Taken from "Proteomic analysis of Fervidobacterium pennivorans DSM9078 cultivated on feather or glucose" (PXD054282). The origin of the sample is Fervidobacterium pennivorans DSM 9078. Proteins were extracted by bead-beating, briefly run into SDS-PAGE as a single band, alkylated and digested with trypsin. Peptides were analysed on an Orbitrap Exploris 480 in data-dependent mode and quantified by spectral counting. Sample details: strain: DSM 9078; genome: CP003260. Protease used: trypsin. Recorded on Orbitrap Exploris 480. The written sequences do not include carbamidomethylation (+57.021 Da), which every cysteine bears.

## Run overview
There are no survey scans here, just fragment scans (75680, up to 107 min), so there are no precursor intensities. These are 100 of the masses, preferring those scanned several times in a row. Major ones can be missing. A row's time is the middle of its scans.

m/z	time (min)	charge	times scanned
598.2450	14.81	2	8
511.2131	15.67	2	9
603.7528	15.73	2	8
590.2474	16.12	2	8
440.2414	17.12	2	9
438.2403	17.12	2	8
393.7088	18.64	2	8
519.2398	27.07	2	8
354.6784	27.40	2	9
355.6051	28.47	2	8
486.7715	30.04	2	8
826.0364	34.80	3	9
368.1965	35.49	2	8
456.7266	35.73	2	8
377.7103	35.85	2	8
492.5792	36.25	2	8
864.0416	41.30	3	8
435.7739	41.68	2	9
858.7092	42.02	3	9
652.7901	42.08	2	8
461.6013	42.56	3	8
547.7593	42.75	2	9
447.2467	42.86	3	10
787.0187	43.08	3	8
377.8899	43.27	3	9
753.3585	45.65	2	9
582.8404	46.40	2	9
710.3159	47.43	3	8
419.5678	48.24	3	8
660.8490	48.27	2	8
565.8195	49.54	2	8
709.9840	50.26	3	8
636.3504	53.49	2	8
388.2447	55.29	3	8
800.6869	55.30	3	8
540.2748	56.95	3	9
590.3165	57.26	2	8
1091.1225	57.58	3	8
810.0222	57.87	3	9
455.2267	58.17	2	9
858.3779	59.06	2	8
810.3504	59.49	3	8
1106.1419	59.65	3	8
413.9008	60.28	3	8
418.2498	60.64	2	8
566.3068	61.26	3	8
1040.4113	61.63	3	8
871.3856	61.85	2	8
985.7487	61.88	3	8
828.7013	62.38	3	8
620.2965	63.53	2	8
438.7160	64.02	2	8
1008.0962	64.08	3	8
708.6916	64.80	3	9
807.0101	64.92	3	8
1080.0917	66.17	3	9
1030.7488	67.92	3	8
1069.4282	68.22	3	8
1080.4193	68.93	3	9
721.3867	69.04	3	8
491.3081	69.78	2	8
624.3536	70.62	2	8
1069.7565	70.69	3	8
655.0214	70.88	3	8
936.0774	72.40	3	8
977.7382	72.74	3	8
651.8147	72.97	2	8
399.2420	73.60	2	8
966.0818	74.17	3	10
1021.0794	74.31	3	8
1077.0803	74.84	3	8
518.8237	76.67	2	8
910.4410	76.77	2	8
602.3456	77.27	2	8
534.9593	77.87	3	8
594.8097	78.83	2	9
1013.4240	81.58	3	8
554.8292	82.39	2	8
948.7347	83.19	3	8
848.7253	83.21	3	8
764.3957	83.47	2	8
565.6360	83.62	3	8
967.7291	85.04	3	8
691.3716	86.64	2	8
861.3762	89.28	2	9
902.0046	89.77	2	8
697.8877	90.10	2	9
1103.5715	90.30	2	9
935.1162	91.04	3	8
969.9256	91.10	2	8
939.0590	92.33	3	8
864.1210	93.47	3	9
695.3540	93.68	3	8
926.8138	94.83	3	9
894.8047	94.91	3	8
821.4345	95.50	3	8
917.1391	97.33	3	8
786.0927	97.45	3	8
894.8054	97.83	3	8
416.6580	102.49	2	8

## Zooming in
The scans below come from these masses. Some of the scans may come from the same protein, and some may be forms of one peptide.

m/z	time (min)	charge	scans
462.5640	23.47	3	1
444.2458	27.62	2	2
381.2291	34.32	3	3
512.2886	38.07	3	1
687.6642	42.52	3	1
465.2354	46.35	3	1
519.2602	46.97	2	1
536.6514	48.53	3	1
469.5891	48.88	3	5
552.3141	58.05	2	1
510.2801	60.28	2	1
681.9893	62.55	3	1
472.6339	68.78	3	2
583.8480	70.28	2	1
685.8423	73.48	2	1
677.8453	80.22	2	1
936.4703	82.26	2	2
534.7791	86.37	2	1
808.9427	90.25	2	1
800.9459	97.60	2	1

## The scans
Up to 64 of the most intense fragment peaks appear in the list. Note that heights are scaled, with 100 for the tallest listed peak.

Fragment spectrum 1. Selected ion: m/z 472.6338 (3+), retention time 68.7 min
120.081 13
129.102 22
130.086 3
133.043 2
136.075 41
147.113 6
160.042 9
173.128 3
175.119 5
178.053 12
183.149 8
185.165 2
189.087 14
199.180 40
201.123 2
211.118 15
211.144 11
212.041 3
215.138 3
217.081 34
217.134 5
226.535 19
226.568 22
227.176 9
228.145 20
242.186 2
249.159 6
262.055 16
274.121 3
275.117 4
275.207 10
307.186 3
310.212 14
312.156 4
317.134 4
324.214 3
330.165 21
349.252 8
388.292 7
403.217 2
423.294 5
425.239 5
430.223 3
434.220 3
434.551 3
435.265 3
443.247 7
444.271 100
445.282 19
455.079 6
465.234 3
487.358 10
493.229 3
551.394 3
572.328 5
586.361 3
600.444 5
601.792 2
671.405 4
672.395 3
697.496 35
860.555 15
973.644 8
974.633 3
Peak annotations:
y1-H2O: 129.102
y1-NH3: 130.086
imm(Y): 136.075
y1: 147.113
a2: 199.180
b2: 227.176
y2: 275.207
int PIV: 310.212
int ISE-H2O: 312.156
int ISE: 330.165
y6²⁺: 349.252
y3: 388.292
int PIVI: 423.294
b4-H2O: 425.239
b4: 443.247
y4: 487.358
int SELY: 493.229
int PIVIK: 551.394
y10-H2O²⁺: 586.361
y5: 600.444
y6: 697.496
y7: 860.555
y8: 973.644
Putative peptide: LISELYPIVIKK (confidence 0.99)

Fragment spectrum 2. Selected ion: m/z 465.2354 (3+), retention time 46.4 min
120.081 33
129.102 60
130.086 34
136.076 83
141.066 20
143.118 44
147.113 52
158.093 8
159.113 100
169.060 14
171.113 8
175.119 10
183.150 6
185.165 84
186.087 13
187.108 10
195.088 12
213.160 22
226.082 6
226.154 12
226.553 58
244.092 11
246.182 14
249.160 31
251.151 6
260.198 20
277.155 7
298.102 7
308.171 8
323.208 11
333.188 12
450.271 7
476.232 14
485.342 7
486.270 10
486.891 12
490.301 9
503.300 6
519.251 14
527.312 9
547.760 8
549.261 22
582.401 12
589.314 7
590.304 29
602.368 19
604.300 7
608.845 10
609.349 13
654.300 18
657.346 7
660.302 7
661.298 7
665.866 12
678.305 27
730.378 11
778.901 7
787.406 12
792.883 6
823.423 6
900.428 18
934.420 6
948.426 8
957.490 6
Peak annotations:
imm(F): 120.081
y1-H2O: 129.102
y1-NH3: 130.086
imm(Y): 136.076
y1: 147.113
a2: 159.113
b2: 187.108
y2: 246.182
int IGH: 308.171
y4: 490.301
y8²⁺: 519.251
y9²⁺: 547.760
y10²⁺: 604.300
b6: 654.300
y7: 900.428
Putative peptide: SVIGHCYSPFVK (confidence 0.99)

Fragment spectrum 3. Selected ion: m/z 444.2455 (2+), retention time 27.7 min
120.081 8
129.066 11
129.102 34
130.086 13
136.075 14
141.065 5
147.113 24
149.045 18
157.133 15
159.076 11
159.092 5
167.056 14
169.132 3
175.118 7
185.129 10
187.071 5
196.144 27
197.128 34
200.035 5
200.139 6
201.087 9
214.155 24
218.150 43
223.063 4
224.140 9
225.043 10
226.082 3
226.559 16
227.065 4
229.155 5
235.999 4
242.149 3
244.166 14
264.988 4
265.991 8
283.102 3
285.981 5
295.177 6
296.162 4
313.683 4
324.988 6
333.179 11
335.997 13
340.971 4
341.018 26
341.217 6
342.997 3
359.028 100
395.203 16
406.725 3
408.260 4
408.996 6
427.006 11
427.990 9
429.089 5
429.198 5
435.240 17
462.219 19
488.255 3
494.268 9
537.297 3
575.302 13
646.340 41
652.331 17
Peak annotations:
y1-H2O: 129.102
y1-NH3: 130.086
y1: 147.113
y2-H2O: 200.139
a2: 214.155
y2: 218.150
b2-H2O: 224.140
b2: 242.149
b3-H2O: 295.177
b3-NH3: 296.162
y3: 333.179
b4-H2O: 408.260
int AIED: 429.198
precursor-H2O²⁺: 435.240
y4: 462.219
b5-H2O: 537.297
y5: 575.302
y6: 646.340
b6-H2O: 652.331
Putative peptide: QLAIEDAK (confidence 0.45); or QALIEDAK (confidence 0.30)

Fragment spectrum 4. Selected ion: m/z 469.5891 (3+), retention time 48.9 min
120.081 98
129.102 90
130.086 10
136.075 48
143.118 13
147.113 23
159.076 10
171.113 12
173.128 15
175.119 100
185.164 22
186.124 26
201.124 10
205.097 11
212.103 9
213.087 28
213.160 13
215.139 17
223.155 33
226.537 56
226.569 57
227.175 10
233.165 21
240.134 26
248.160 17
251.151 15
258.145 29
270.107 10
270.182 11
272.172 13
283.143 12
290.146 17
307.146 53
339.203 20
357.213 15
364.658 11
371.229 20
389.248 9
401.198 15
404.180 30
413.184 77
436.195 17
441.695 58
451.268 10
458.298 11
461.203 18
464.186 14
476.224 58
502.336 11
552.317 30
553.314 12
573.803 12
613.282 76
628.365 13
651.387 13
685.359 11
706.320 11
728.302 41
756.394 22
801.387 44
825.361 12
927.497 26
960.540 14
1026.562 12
Peak annotations:
imm(F): 120.081
y1-H2O: 129.102
y1-NH3: 130.086
y1: 147.113
a2: 233.165
y3: 389.248
y4: 502.336
y10²⁺: 573.803
y8: 960.540
Putative peptide: IFGETDELINKK (confidence 0.80)

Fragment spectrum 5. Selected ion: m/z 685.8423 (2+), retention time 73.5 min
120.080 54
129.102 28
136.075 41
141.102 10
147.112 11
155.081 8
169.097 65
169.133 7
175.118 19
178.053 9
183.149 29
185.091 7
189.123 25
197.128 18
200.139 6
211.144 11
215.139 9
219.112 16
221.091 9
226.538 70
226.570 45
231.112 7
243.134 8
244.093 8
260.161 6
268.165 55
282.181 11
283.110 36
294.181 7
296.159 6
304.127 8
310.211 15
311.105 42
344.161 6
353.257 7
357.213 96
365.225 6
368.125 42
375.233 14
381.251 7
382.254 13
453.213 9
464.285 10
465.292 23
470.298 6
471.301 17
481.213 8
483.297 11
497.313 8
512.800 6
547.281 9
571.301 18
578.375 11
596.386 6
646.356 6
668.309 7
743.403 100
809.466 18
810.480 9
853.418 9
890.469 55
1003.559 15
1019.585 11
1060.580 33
Peak annotations:
imm(F): 120.080
imm(Y): 136.075
y1: 175.118
a2: 283.110
b3-CH4SO: 304.127
b2: 311.105
b3: 368.125
y3: 375.233
a4: 453.213
b4: 481.213
y5: 547.281
y6: 646.356
y7: 743.403
y8: 890.469
y9: 1003.559
y10: 1060.580
Putative peptide: M[+15.9949]YGLFPVGDTVR (confidence 0.99)

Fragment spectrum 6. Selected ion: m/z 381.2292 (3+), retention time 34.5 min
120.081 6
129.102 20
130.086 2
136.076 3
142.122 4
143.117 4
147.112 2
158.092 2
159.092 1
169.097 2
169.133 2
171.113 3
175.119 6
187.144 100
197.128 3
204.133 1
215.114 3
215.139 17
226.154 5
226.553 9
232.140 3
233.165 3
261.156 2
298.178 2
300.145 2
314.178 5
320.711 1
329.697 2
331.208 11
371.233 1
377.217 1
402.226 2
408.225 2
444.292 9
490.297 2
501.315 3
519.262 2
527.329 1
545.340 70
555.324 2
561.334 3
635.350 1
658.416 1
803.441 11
Peak annotations:
imm(F): 120.081
y1-H2O: 129.102
y1-NH3: 130.086
y1: 147.112
y2: 204.133
y3: 261.156
y8²⁺: 402.226
y4: 408.225
b5-NH3: 490.297
y5-NH3: 519.262
y6: 635.350
y8: 803.441
Putative peptide: IPKPAVQFGGK (confidence 0.90)

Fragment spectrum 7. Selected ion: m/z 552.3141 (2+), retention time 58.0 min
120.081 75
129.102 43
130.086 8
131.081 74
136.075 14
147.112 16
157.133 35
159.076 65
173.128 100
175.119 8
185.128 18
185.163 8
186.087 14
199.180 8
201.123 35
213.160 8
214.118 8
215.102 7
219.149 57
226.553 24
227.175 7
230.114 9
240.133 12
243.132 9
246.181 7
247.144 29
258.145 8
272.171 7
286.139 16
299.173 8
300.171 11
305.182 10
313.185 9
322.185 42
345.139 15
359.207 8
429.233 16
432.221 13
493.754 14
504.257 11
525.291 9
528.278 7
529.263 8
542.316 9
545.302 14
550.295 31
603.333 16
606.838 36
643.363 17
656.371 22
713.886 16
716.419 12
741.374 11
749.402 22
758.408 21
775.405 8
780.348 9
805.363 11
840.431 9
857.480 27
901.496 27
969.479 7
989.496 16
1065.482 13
Peak annotations:
imm(F): 120.081
y1-H2O: 129.102
y1-NH3: 130.086
y1: 147.112
a2: 219.149
b2: 247.144
int VVN: 313.185
y4: 432.221
y5-NH3: 528.278
y5: 545.302
y7: 758.408
y8: 857.480
Putative peptide: FVVNVLNNGK (confidence 0.99)

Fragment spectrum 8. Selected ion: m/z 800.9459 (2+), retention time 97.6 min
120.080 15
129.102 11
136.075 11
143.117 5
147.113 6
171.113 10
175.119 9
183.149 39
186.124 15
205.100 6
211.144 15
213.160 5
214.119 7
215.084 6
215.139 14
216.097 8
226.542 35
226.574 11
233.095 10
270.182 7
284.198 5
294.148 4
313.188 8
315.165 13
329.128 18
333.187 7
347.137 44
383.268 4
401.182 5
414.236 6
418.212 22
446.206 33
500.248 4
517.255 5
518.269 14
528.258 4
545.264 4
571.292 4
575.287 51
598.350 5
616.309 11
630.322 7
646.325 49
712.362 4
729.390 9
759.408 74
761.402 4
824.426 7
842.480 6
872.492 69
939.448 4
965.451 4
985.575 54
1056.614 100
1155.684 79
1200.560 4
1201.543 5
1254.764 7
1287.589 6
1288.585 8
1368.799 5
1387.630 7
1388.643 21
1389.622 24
Peak annotations:
int VA-CO: 143.117
int VA: 171.113
y1: 175.119
int NV-CO: 186.124
a2: 205.100
int NV: 214.119
b2-H2O: 215.084
int TN: 216.097
b2: 233.095
int VVA: 270.182
int VAL: 284.198
int NVV: 313.188
int TNV: 315.165
b3-H2O: 329.128
y3: 333.187
b3: 347.137
int VVAL: 383.268
int TNVV: 414.236
a4: 418.212
b4: 446.206
y5: 518.269
y6: 575.287
b6: 616.309
y7: 646.325
b7-NH3: 712.362
b7: 729.390
y8: 759.408
b8: 842.480
y9: 872.492
y10: 985.575
y11: 1056.614
y12: 1155.684
y13: 1254.764
y14: 1368.799
Putative peptide: MTNVVALILAGGQGTR (confidence 0.99)

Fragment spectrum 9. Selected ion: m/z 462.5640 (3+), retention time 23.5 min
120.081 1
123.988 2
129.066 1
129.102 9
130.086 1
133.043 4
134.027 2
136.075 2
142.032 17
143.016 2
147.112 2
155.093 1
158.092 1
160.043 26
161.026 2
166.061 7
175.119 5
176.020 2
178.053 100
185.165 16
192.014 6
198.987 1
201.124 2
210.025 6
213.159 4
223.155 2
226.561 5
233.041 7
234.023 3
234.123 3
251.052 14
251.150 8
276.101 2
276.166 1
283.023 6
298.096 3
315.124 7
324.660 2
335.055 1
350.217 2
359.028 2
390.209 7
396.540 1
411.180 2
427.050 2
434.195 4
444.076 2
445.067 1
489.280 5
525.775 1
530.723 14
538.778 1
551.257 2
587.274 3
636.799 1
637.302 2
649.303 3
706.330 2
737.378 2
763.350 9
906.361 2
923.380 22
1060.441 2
Peak annotations:
imm(C(cam)): 133.043
y1-NH3: 158.092
y1: 175.119
a2: 185.165
b2: 213.159
y2: 276.166
int VIH: 350.217
y3: 390.209
int IHC: 411.180
y4: 489.280
y9²⁺: 530.723
y11²⁺: 636.799
y5: 649.303
y6: 706.330
b7: 737.378
y7: 763.350
y8-NH3: 906.361
y8: 923.380
y9: 1060.441
Putative peptide: LVIHCGGCVNTR (confidence 0.99)

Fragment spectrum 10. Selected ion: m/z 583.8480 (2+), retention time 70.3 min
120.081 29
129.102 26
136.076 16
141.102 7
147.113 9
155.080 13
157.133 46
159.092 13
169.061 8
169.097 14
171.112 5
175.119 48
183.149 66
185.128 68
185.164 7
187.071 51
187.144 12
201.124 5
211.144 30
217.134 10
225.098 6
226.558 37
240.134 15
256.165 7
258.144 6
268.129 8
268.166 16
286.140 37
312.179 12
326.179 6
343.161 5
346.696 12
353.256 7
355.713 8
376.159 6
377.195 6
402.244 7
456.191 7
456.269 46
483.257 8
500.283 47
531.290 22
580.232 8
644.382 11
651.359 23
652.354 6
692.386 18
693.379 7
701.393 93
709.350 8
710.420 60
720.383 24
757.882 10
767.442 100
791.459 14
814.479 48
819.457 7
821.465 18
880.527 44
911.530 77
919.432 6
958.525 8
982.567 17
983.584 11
Peak annotations:
a2: 157.133
y1: 175.119
b2: 185.128
b3: 256.165
int PLG: 268.166
y3: 402.244
y8²⁺: 456.269
y4: 531.290
y6: 701.393
y7: 814.479
y8: 911.530
y9: 982.567
Putative peptide: ALAPLGIEINR (confidence 0.99)
Likely co-fragmented peptide: EGVLGPIPIDR [z=2] - b2 187.071, b3 286.140, y4 500.283, y6 710.420, y7 767.442, y8 880.527

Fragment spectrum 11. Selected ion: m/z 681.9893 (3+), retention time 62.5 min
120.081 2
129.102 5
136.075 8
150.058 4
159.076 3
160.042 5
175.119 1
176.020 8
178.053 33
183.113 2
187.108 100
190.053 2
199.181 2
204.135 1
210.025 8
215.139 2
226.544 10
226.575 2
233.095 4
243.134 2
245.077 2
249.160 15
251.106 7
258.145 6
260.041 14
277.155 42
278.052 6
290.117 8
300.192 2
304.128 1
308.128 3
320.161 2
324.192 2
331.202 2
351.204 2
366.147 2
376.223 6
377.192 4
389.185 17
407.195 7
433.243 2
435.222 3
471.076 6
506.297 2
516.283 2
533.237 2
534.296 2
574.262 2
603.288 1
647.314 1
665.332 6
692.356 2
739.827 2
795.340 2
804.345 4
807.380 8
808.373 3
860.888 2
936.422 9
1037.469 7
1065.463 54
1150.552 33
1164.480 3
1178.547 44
Peak annotations:
imm(F): 120.081
y1-H2O: 129.102
a2: 183.113
y2-NH3: 187.108
y2: 204.135
b3: 324.192
y3: 351.204
y15³⁺: 574.262
y5: 603.288
y13²⁺: 739.827
y14-H2O²⁺: 795.340
y14²⁺: 804.345
y15²⁺: 860.888
y10: 1164.480
Putative peptide: [-17.0265]-QVLIEDAKDETSEHDFGK (confidence 0.90)

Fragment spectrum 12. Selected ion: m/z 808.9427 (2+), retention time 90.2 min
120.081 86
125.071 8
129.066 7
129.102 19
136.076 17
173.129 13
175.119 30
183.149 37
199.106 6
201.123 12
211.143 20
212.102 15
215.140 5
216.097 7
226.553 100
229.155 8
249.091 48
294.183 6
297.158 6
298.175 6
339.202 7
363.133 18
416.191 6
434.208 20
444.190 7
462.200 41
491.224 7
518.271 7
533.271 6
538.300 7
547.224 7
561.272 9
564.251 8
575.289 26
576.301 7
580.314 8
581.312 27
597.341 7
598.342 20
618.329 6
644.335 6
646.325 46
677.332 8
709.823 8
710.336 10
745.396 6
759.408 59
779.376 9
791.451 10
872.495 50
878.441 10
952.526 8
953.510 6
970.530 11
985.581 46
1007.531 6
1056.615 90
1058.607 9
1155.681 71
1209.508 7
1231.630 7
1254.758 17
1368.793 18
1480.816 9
Relative to scan 8, this peptide measures about 15.99 Da heavier. Recurring here: that scan's y7, y8, y9, y10, y11, y12, y13 and y14. Moved by the same mass: scan 8's b2 to 249.091, b3 to 363.133, b4 to 462.200, b7 to 745.396.
Peak annotations:
int AG: 129.066
y1: 175.119
int TN: 216.097
b2: 249.091
b3: 363.133
a4: 434.208
b4-H2O: 444.190
b4: 462.200
y5: 518.271
a5: 533.271
b5: 561.272
y6: 575.289
y7: 646.325
b7: 745.396
y8: 759.408
y9: 872.495
y10: 985.581
y11: 1056.615
y12: 1155.681
y13: 1254.758
y14: 1368.793
Putative peptide: M[+15.9949]TNVVALILAGGQGTR (confidence 0.99)

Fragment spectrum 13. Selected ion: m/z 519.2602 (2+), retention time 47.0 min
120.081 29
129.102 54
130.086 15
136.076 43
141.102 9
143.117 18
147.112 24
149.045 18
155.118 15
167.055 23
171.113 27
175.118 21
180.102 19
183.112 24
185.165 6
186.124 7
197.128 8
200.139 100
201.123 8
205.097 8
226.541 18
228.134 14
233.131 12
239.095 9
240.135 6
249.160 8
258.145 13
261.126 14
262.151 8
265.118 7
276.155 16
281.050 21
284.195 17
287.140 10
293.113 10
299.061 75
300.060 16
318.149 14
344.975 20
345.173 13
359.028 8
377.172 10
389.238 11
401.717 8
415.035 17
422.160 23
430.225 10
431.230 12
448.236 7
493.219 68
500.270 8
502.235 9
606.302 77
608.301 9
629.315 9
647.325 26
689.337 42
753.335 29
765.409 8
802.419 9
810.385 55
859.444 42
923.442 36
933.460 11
Peak annotations:
y1-H2O: 129.102
y1-NH3: 130.086
imm(Y): 136.076
y1: 147.112
a2: 200.139
b2: 228.134
y2-H2O: 258.145
y2: 276.155
y3: 389.238
y4-H2O: 500.270
b4-H2O: 502.235
y5-H2O: 629.315
y5: 647.325
y6: 810.385
Putative peptide: NLYEEIEK (confidence 0.99)

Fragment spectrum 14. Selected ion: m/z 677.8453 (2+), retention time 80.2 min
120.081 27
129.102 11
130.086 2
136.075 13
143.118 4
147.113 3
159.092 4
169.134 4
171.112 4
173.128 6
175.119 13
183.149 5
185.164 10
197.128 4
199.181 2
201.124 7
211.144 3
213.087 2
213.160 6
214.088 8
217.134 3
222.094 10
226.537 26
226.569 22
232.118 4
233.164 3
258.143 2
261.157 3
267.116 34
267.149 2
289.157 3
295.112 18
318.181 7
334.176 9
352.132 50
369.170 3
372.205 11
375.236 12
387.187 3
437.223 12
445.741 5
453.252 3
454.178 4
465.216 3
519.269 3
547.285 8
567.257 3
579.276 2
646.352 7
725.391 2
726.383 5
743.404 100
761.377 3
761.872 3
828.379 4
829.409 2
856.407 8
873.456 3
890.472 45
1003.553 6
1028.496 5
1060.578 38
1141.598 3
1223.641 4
Relative to scan 5, the neutral mass is about 15.99 Da lighter. Recurring here: that scan's y1, y3, y5, y6, y7, y8, y9 and y10. Moved by the same mass: scan 5's b2 to 295.112, b3 to 352.132, b4 to 465.216.
Peak annotations:
imm(F): 120.081
imm(Y): 136.075
int GL-CO: 143.118
int PV-CO: 169.134
int GL: 171.112
int TV-CO: 173.128
y1: 175.119
int PV: 197.128
int TV: 201.124
a2: 267.116
b2: 295.112
int GLF: 318.181
int YGL: 334.176
b3: 352.132
y7²⁺: 372.205
y3: 375.236
y8-NH3²⁺: 437.223
y8²⁺: 445.741
b4: 465.216
y5: 547.285
y6: 646.352
y7-H2O: 725.391
y7-NH3: 726.383
y7: 743.404
y8: 890.472
y9: 1003.553
y10: 1060.578
y11: 1223.641
Putative peptide: MYGLFPVGDTVR (confidence 0.99)

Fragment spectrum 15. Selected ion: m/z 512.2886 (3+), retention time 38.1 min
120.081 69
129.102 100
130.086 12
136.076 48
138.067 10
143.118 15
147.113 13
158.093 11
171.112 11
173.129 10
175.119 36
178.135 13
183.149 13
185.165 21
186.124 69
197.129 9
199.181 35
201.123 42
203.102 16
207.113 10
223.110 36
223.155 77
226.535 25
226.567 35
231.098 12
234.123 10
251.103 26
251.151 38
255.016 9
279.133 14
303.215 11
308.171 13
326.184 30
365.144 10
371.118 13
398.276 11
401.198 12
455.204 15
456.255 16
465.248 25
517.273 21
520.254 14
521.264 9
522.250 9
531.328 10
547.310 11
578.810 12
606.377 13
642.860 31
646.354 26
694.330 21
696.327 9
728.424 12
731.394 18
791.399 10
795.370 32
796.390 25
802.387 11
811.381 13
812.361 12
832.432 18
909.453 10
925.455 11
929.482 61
Peak annotations:
y1-H2O: 129.102
y1-NH3: 130.086
y1: 147.113
a2: 223.155
b2: 251.151
y2: 303.215
b3: 308.171
y7²⁺: 465.248
y4: 531.328
b6: 606.377
y11²⁺: 642.860
y5: 646.354
y6: 832.432
y7: 929.482
Putative peptide: HIGIGKPWDLDRK (confidence 0.99)

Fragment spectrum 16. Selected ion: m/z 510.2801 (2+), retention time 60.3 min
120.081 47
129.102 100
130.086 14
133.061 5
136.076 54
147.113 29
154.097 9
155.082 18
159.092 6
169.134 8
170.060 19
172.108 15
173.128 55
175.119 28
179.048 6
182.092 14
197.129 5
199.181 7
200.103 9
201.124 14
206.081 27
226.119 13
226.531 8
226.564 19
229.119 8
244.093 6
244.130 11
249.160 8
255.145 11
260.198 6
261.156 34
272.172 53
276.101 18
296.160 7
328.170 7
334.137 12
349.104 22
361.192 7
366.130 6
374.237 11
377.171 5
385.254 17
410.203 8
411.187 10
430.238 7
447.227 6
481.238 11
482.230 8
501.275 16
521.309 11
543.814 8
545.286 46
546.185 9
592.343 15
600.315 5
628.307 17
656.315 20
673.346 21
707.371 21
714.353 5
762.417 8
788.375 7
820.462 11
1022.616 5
Peak annotations:
imm(F): 120.081
y1-H2O: 129.102
y1-NH3: 130.086
y1: 147.113
a2: 172.108
b2-H2O: 182.092
b2: 200.103
y2-NH3: 244.130
y2: 261.156
b3-NH3: 296.160
int DAF: 334.137
y3: 374.237
b4-H2O: 410.203
b4-NH3: 411.187
int LDAF: 447.227
b5-H2O: 481.238
precursor-H2O²⁺: 501.275
y4: 521.309
y5: 592.343
b6-H2O: 628.307
y6: 707.371
y7: 820.462
Putative peptide: QALDAFLNK (confidence 0.99)

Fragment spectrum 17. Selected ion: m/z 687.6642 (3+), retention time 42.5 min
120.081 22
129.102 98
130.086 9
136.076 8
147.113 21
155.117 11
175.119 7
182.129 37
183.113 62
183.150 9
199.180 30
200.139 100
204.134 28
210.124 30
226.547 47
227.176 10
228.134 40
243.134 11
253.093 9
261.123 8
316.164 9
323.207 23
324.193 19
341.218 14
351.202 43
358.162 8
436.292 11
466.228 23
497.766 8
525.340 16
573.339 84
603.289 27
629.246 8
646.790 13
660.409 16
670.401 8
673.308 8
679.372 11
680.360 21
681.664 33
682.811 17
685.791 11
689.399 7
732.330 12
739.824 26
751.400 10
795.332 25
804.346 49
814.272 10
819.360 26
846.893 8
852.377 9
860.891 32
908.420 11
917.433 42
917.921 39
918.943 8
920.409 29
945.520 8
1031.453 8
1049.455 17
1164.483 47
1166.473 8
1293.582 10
Against scan 11, this peptide measures about 17.02 Da heavier. Shared peaks include scan 11's y2, y3, y5, y10, y13²⁺, y14²⁺ and y15²⁺. Shifted by that mass: scan 11's b3 to 341.218.
Peak annotations:
imm(F): 120.081
y1-H2O: 129.102
y1-NH3: 130.086
y1: 147.113
int LI-CO: 199.180
a2: 200.139
y2: 204.134
b2-H2O: 210.124
int LI: 227.176
b2: 228.134
int IE: 243.134
int HD: 253.093
b3-H2O: 323.207
b3-NH3: 324.193
b3: 341.218
y3: 351.202
int IED: 358.162
b4-H2O: 436.292
y4: 466.228
b9-H2O²⁺: 497.766
y5: 603.289
y11²⁺: 646.790
y12-H2O²⁺: 673.308
b6-H2O: 680.360
precursor-H2O³⁺: 681.664
y6: 732.330
y13²⁺: 739.824
b7-H2O: 751.400
y14-H2O²⁺: 795.332
y14²⁺: 804.346
y7: 819.360
b15-H2O²⁺: 846.893
y15-NH3²⁺: 852.377
y15²⁺: 860.891
y16-H2O²⁺: 908.420
y16²⁺: 917.433
y8: 920.409
y9-H2O: 1031.453
y9: 1049.455
y10: 1164.483
Putative peptide: QVLIEDAKDETSEHDFGK (confidence 0.99)

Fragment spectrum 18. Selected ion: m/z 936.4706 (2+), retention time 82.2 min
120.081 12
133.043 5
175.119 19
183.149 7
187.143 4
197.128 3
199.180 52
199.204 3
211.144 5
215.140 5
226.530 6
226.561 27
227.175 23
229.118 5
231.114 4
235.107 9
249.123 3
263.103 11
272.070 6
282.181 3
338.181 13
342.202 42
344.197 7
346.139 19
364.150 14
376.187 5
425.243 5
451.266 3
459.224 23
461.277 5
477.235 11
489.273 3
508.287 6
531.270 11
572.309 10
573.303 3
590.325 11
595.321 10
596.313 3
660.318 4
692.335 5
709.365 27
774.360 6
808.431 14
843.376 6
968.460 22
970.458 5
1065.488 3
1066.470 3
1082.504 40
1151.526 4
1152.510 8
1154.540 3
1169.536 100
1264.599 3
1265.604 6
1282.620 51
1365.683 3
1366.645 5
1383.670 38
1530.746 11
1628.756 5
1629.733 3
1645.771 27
Peak annotations:
imm(F): 120.081
imm(C(cam)): 133.043
y1: 175.119
int TL-CO: 187.143
int TL-H2O: 197.128
a2: 199.180
int TL: 215.140
b2: 227.175
int ID: 229.118
int FT-H2O: 231.114
int DF-CO: 235.107
int FT: 249.123
int DF: 263.103
y2: 338.181
b3: 342.202
int DFT-H2O: 346.139
int DFT: 364.150
int IDF: 376.187
y3: 451.266
a4: 461.277
int IDFT: 477.235
b4: 489.273
y4: 508.287
b5-H2O: 572.309
b5: 590.325
y5: 595.321
y12²⁺: 692.335
y6: 709.365
y7: 808.431
y8: 968.460
y9-NH3: 1065.488
y9: 1082.504
y10-H2O: 1151.526
y10-NH3: 1152.510
y10: 1169.536
y11-H2O: 1264.599
y11-NH3: 1265.604
y11: 1282.620
y12-NH3: 1366.645
y12: 1383.670
y13: 1530.746
y14-NH3: 1628.756
y14: 1645.771
Putative peptide: IIDFTLSNCVNSGIYR (confidence 0.99)

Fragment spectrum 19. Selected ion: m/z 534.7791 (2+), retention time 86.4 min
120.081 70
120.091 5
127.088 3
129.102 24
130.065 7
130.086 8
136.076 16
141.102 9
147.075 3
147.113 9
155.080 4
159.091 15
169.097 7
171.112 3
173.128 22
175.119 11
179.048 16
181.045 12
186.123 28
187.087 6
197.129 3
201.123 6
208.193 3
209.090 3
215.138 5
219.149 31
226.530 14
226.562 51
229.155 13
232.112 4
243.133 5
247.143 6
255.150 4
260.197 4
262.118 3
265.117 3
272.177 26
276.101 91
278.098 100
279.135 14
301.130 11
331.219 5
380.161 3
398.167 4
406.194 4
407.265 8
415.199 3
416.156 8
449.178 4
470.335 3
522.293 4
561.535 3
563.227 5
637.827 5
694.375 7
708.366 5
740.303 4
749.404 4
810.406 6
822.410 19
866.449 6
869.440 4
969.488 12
Peak annotations:
imm(F): 120.081
y1-H2O: 129.102
y1-NH3: 130.086
y1: 147.113
imm(W): 159.091
a2: 219.149
b2: 247.143
y2: 260.197
y3: 407.265
int NWD: 416.156
y4: 522.293
int FNWD: 563.227
y5: 708.366
y6: 822.410
y7: 969.488
Putative peptide: VFNWDFIK (confidence 0.98)

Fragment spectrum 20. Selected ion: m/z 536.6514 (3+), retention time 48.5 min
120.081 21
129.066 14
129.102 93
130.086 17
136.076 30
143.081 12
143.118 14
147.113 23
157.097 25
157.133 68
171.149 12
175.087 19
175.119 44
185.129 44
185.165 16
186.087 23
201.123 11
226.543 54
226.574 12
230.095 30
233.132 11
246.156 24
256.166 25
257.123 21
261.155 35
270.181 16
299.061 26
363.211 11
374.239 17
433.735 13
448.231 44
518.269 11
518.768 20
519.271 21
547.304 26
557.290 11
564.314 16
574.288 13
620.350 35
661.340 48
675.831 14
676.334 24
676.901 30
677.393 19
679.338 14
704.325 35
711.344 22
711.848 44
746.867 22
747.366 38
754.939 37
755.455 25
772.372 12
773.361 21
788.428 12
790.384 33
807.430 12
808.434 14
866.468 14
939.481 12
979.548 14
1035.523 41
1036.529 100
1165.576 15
Peak annotations:
a2: 129.102
y1-NH3: 130.086
imm(Y): 136.076
y1: 147.113
b2: 157.097
b3: 256.166
y2: 261.155
int GVL: 270.181
y3: 374.239
int QYR: 448.231
int AQYR: 519.271
y10²⁺: 620.350
y11²⁺: 676.901
y13²⁺: 754.939
Putative peptide: VGVLAQYRPHLLNK (confidence 0.99)

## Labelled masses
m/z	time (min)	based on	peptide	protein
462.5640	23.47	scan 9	LVIHCGGCVNTR	Iron-only hydrogenase maturation protein HydF (H9UA80)
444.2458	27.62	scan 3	QLAIEDAK (only a guess)	-
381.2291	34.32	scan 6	IPKPAVQFGGK	glgC
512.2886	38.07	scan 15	HIGIGKPWDLDRK	glgC
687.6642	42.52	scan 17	QVLIEDAKDETSEHDFGK	glgC
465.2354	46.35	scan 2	SVIGHCYSPFVK	plsY
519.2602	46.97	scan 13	NLYEEIEK	Family 4 glycosyl hydrolase, alpha-galactosidase/6-phospho-beta-glucosidase (H9UCI4)
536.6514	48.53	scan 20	VGVLAQYRPHLLNK	glgC
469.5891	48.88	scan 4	IFGETDELINKK (uncertain)	tpiA, if the peptide is right
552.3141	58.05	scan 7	FVVNVLNNGK	Family 4 glycosyl hydrolase, alpha-galactosidase/6-phospho-beta-glucosidase (H9UCI4)
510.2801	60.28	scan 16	QALDAFLNK	Family 4 glycosyl hydrolase, alpha-galactosidase/6-phospho-beta-glucosidase (H9UCI4)
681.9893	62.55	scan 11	[-17.0265]-QVLIEDAKDETSEHDFGK	glgC
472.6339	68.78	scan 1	LISELYPIVIKK	Family 4 glycosyl hydrolase, alpha-galactosidase/6-phospho-beta-glucosidase (H9UCI4)
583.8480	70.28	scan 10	ALAPLGIEINR	Iron-only hydrogenase maturation protein HydF (H9UA80)
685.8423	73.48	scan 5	M[+15.9949]YGLFPVGDTVR	Family 4 glycosyl hydrolase, alpha-galactosidase/6-phospho-beta-glucosidase (H9UCI4)
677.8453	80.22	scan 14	MYGLFPVGDTVR	Family 4 glycosyl hydrolase, alpha-galactosidase/6-phospho-beta-glucosidase (H9UCI4)
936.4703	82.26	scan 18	IIDFTLSNCVNSGIYR	glgC
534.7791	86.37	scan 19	VFNWDFIK	glgC
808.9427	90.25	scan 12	M[+15.9949]TNVVALILAGGQGTR	glgC
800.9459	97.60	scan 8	MTNVVALILAGGQGTR	glgC

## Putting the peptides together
- Scans 1, 5, 7, 13, 14 and 16: 5 peptides of Family 4 glycosyl hydrolase, alpha-galactosidase/6-phospho-beta-glucosidase (Ferpe_1126, H9UCI4). These scans cover residues 217-224, 254-265, 363-372, 418-426 and 450-461 of its 469 residues.
- Scans 6, 8, 11, 12, 15, 17, 18, 19 and 20: 7 peptides of Glucose-1-phosphate adenylyltransferase (glgC, H9U9N4). These scans cover residues 1-16, 24-34, 37-79 and 194-219 of its 415 residues.
- Scans 9 and 10: 2 peptides of Iron-only hydrogenase maturation protein HydF (Ferpe_0282, H9UA80). These scans cover residues 348-359 and 393-403 of its 405 residues.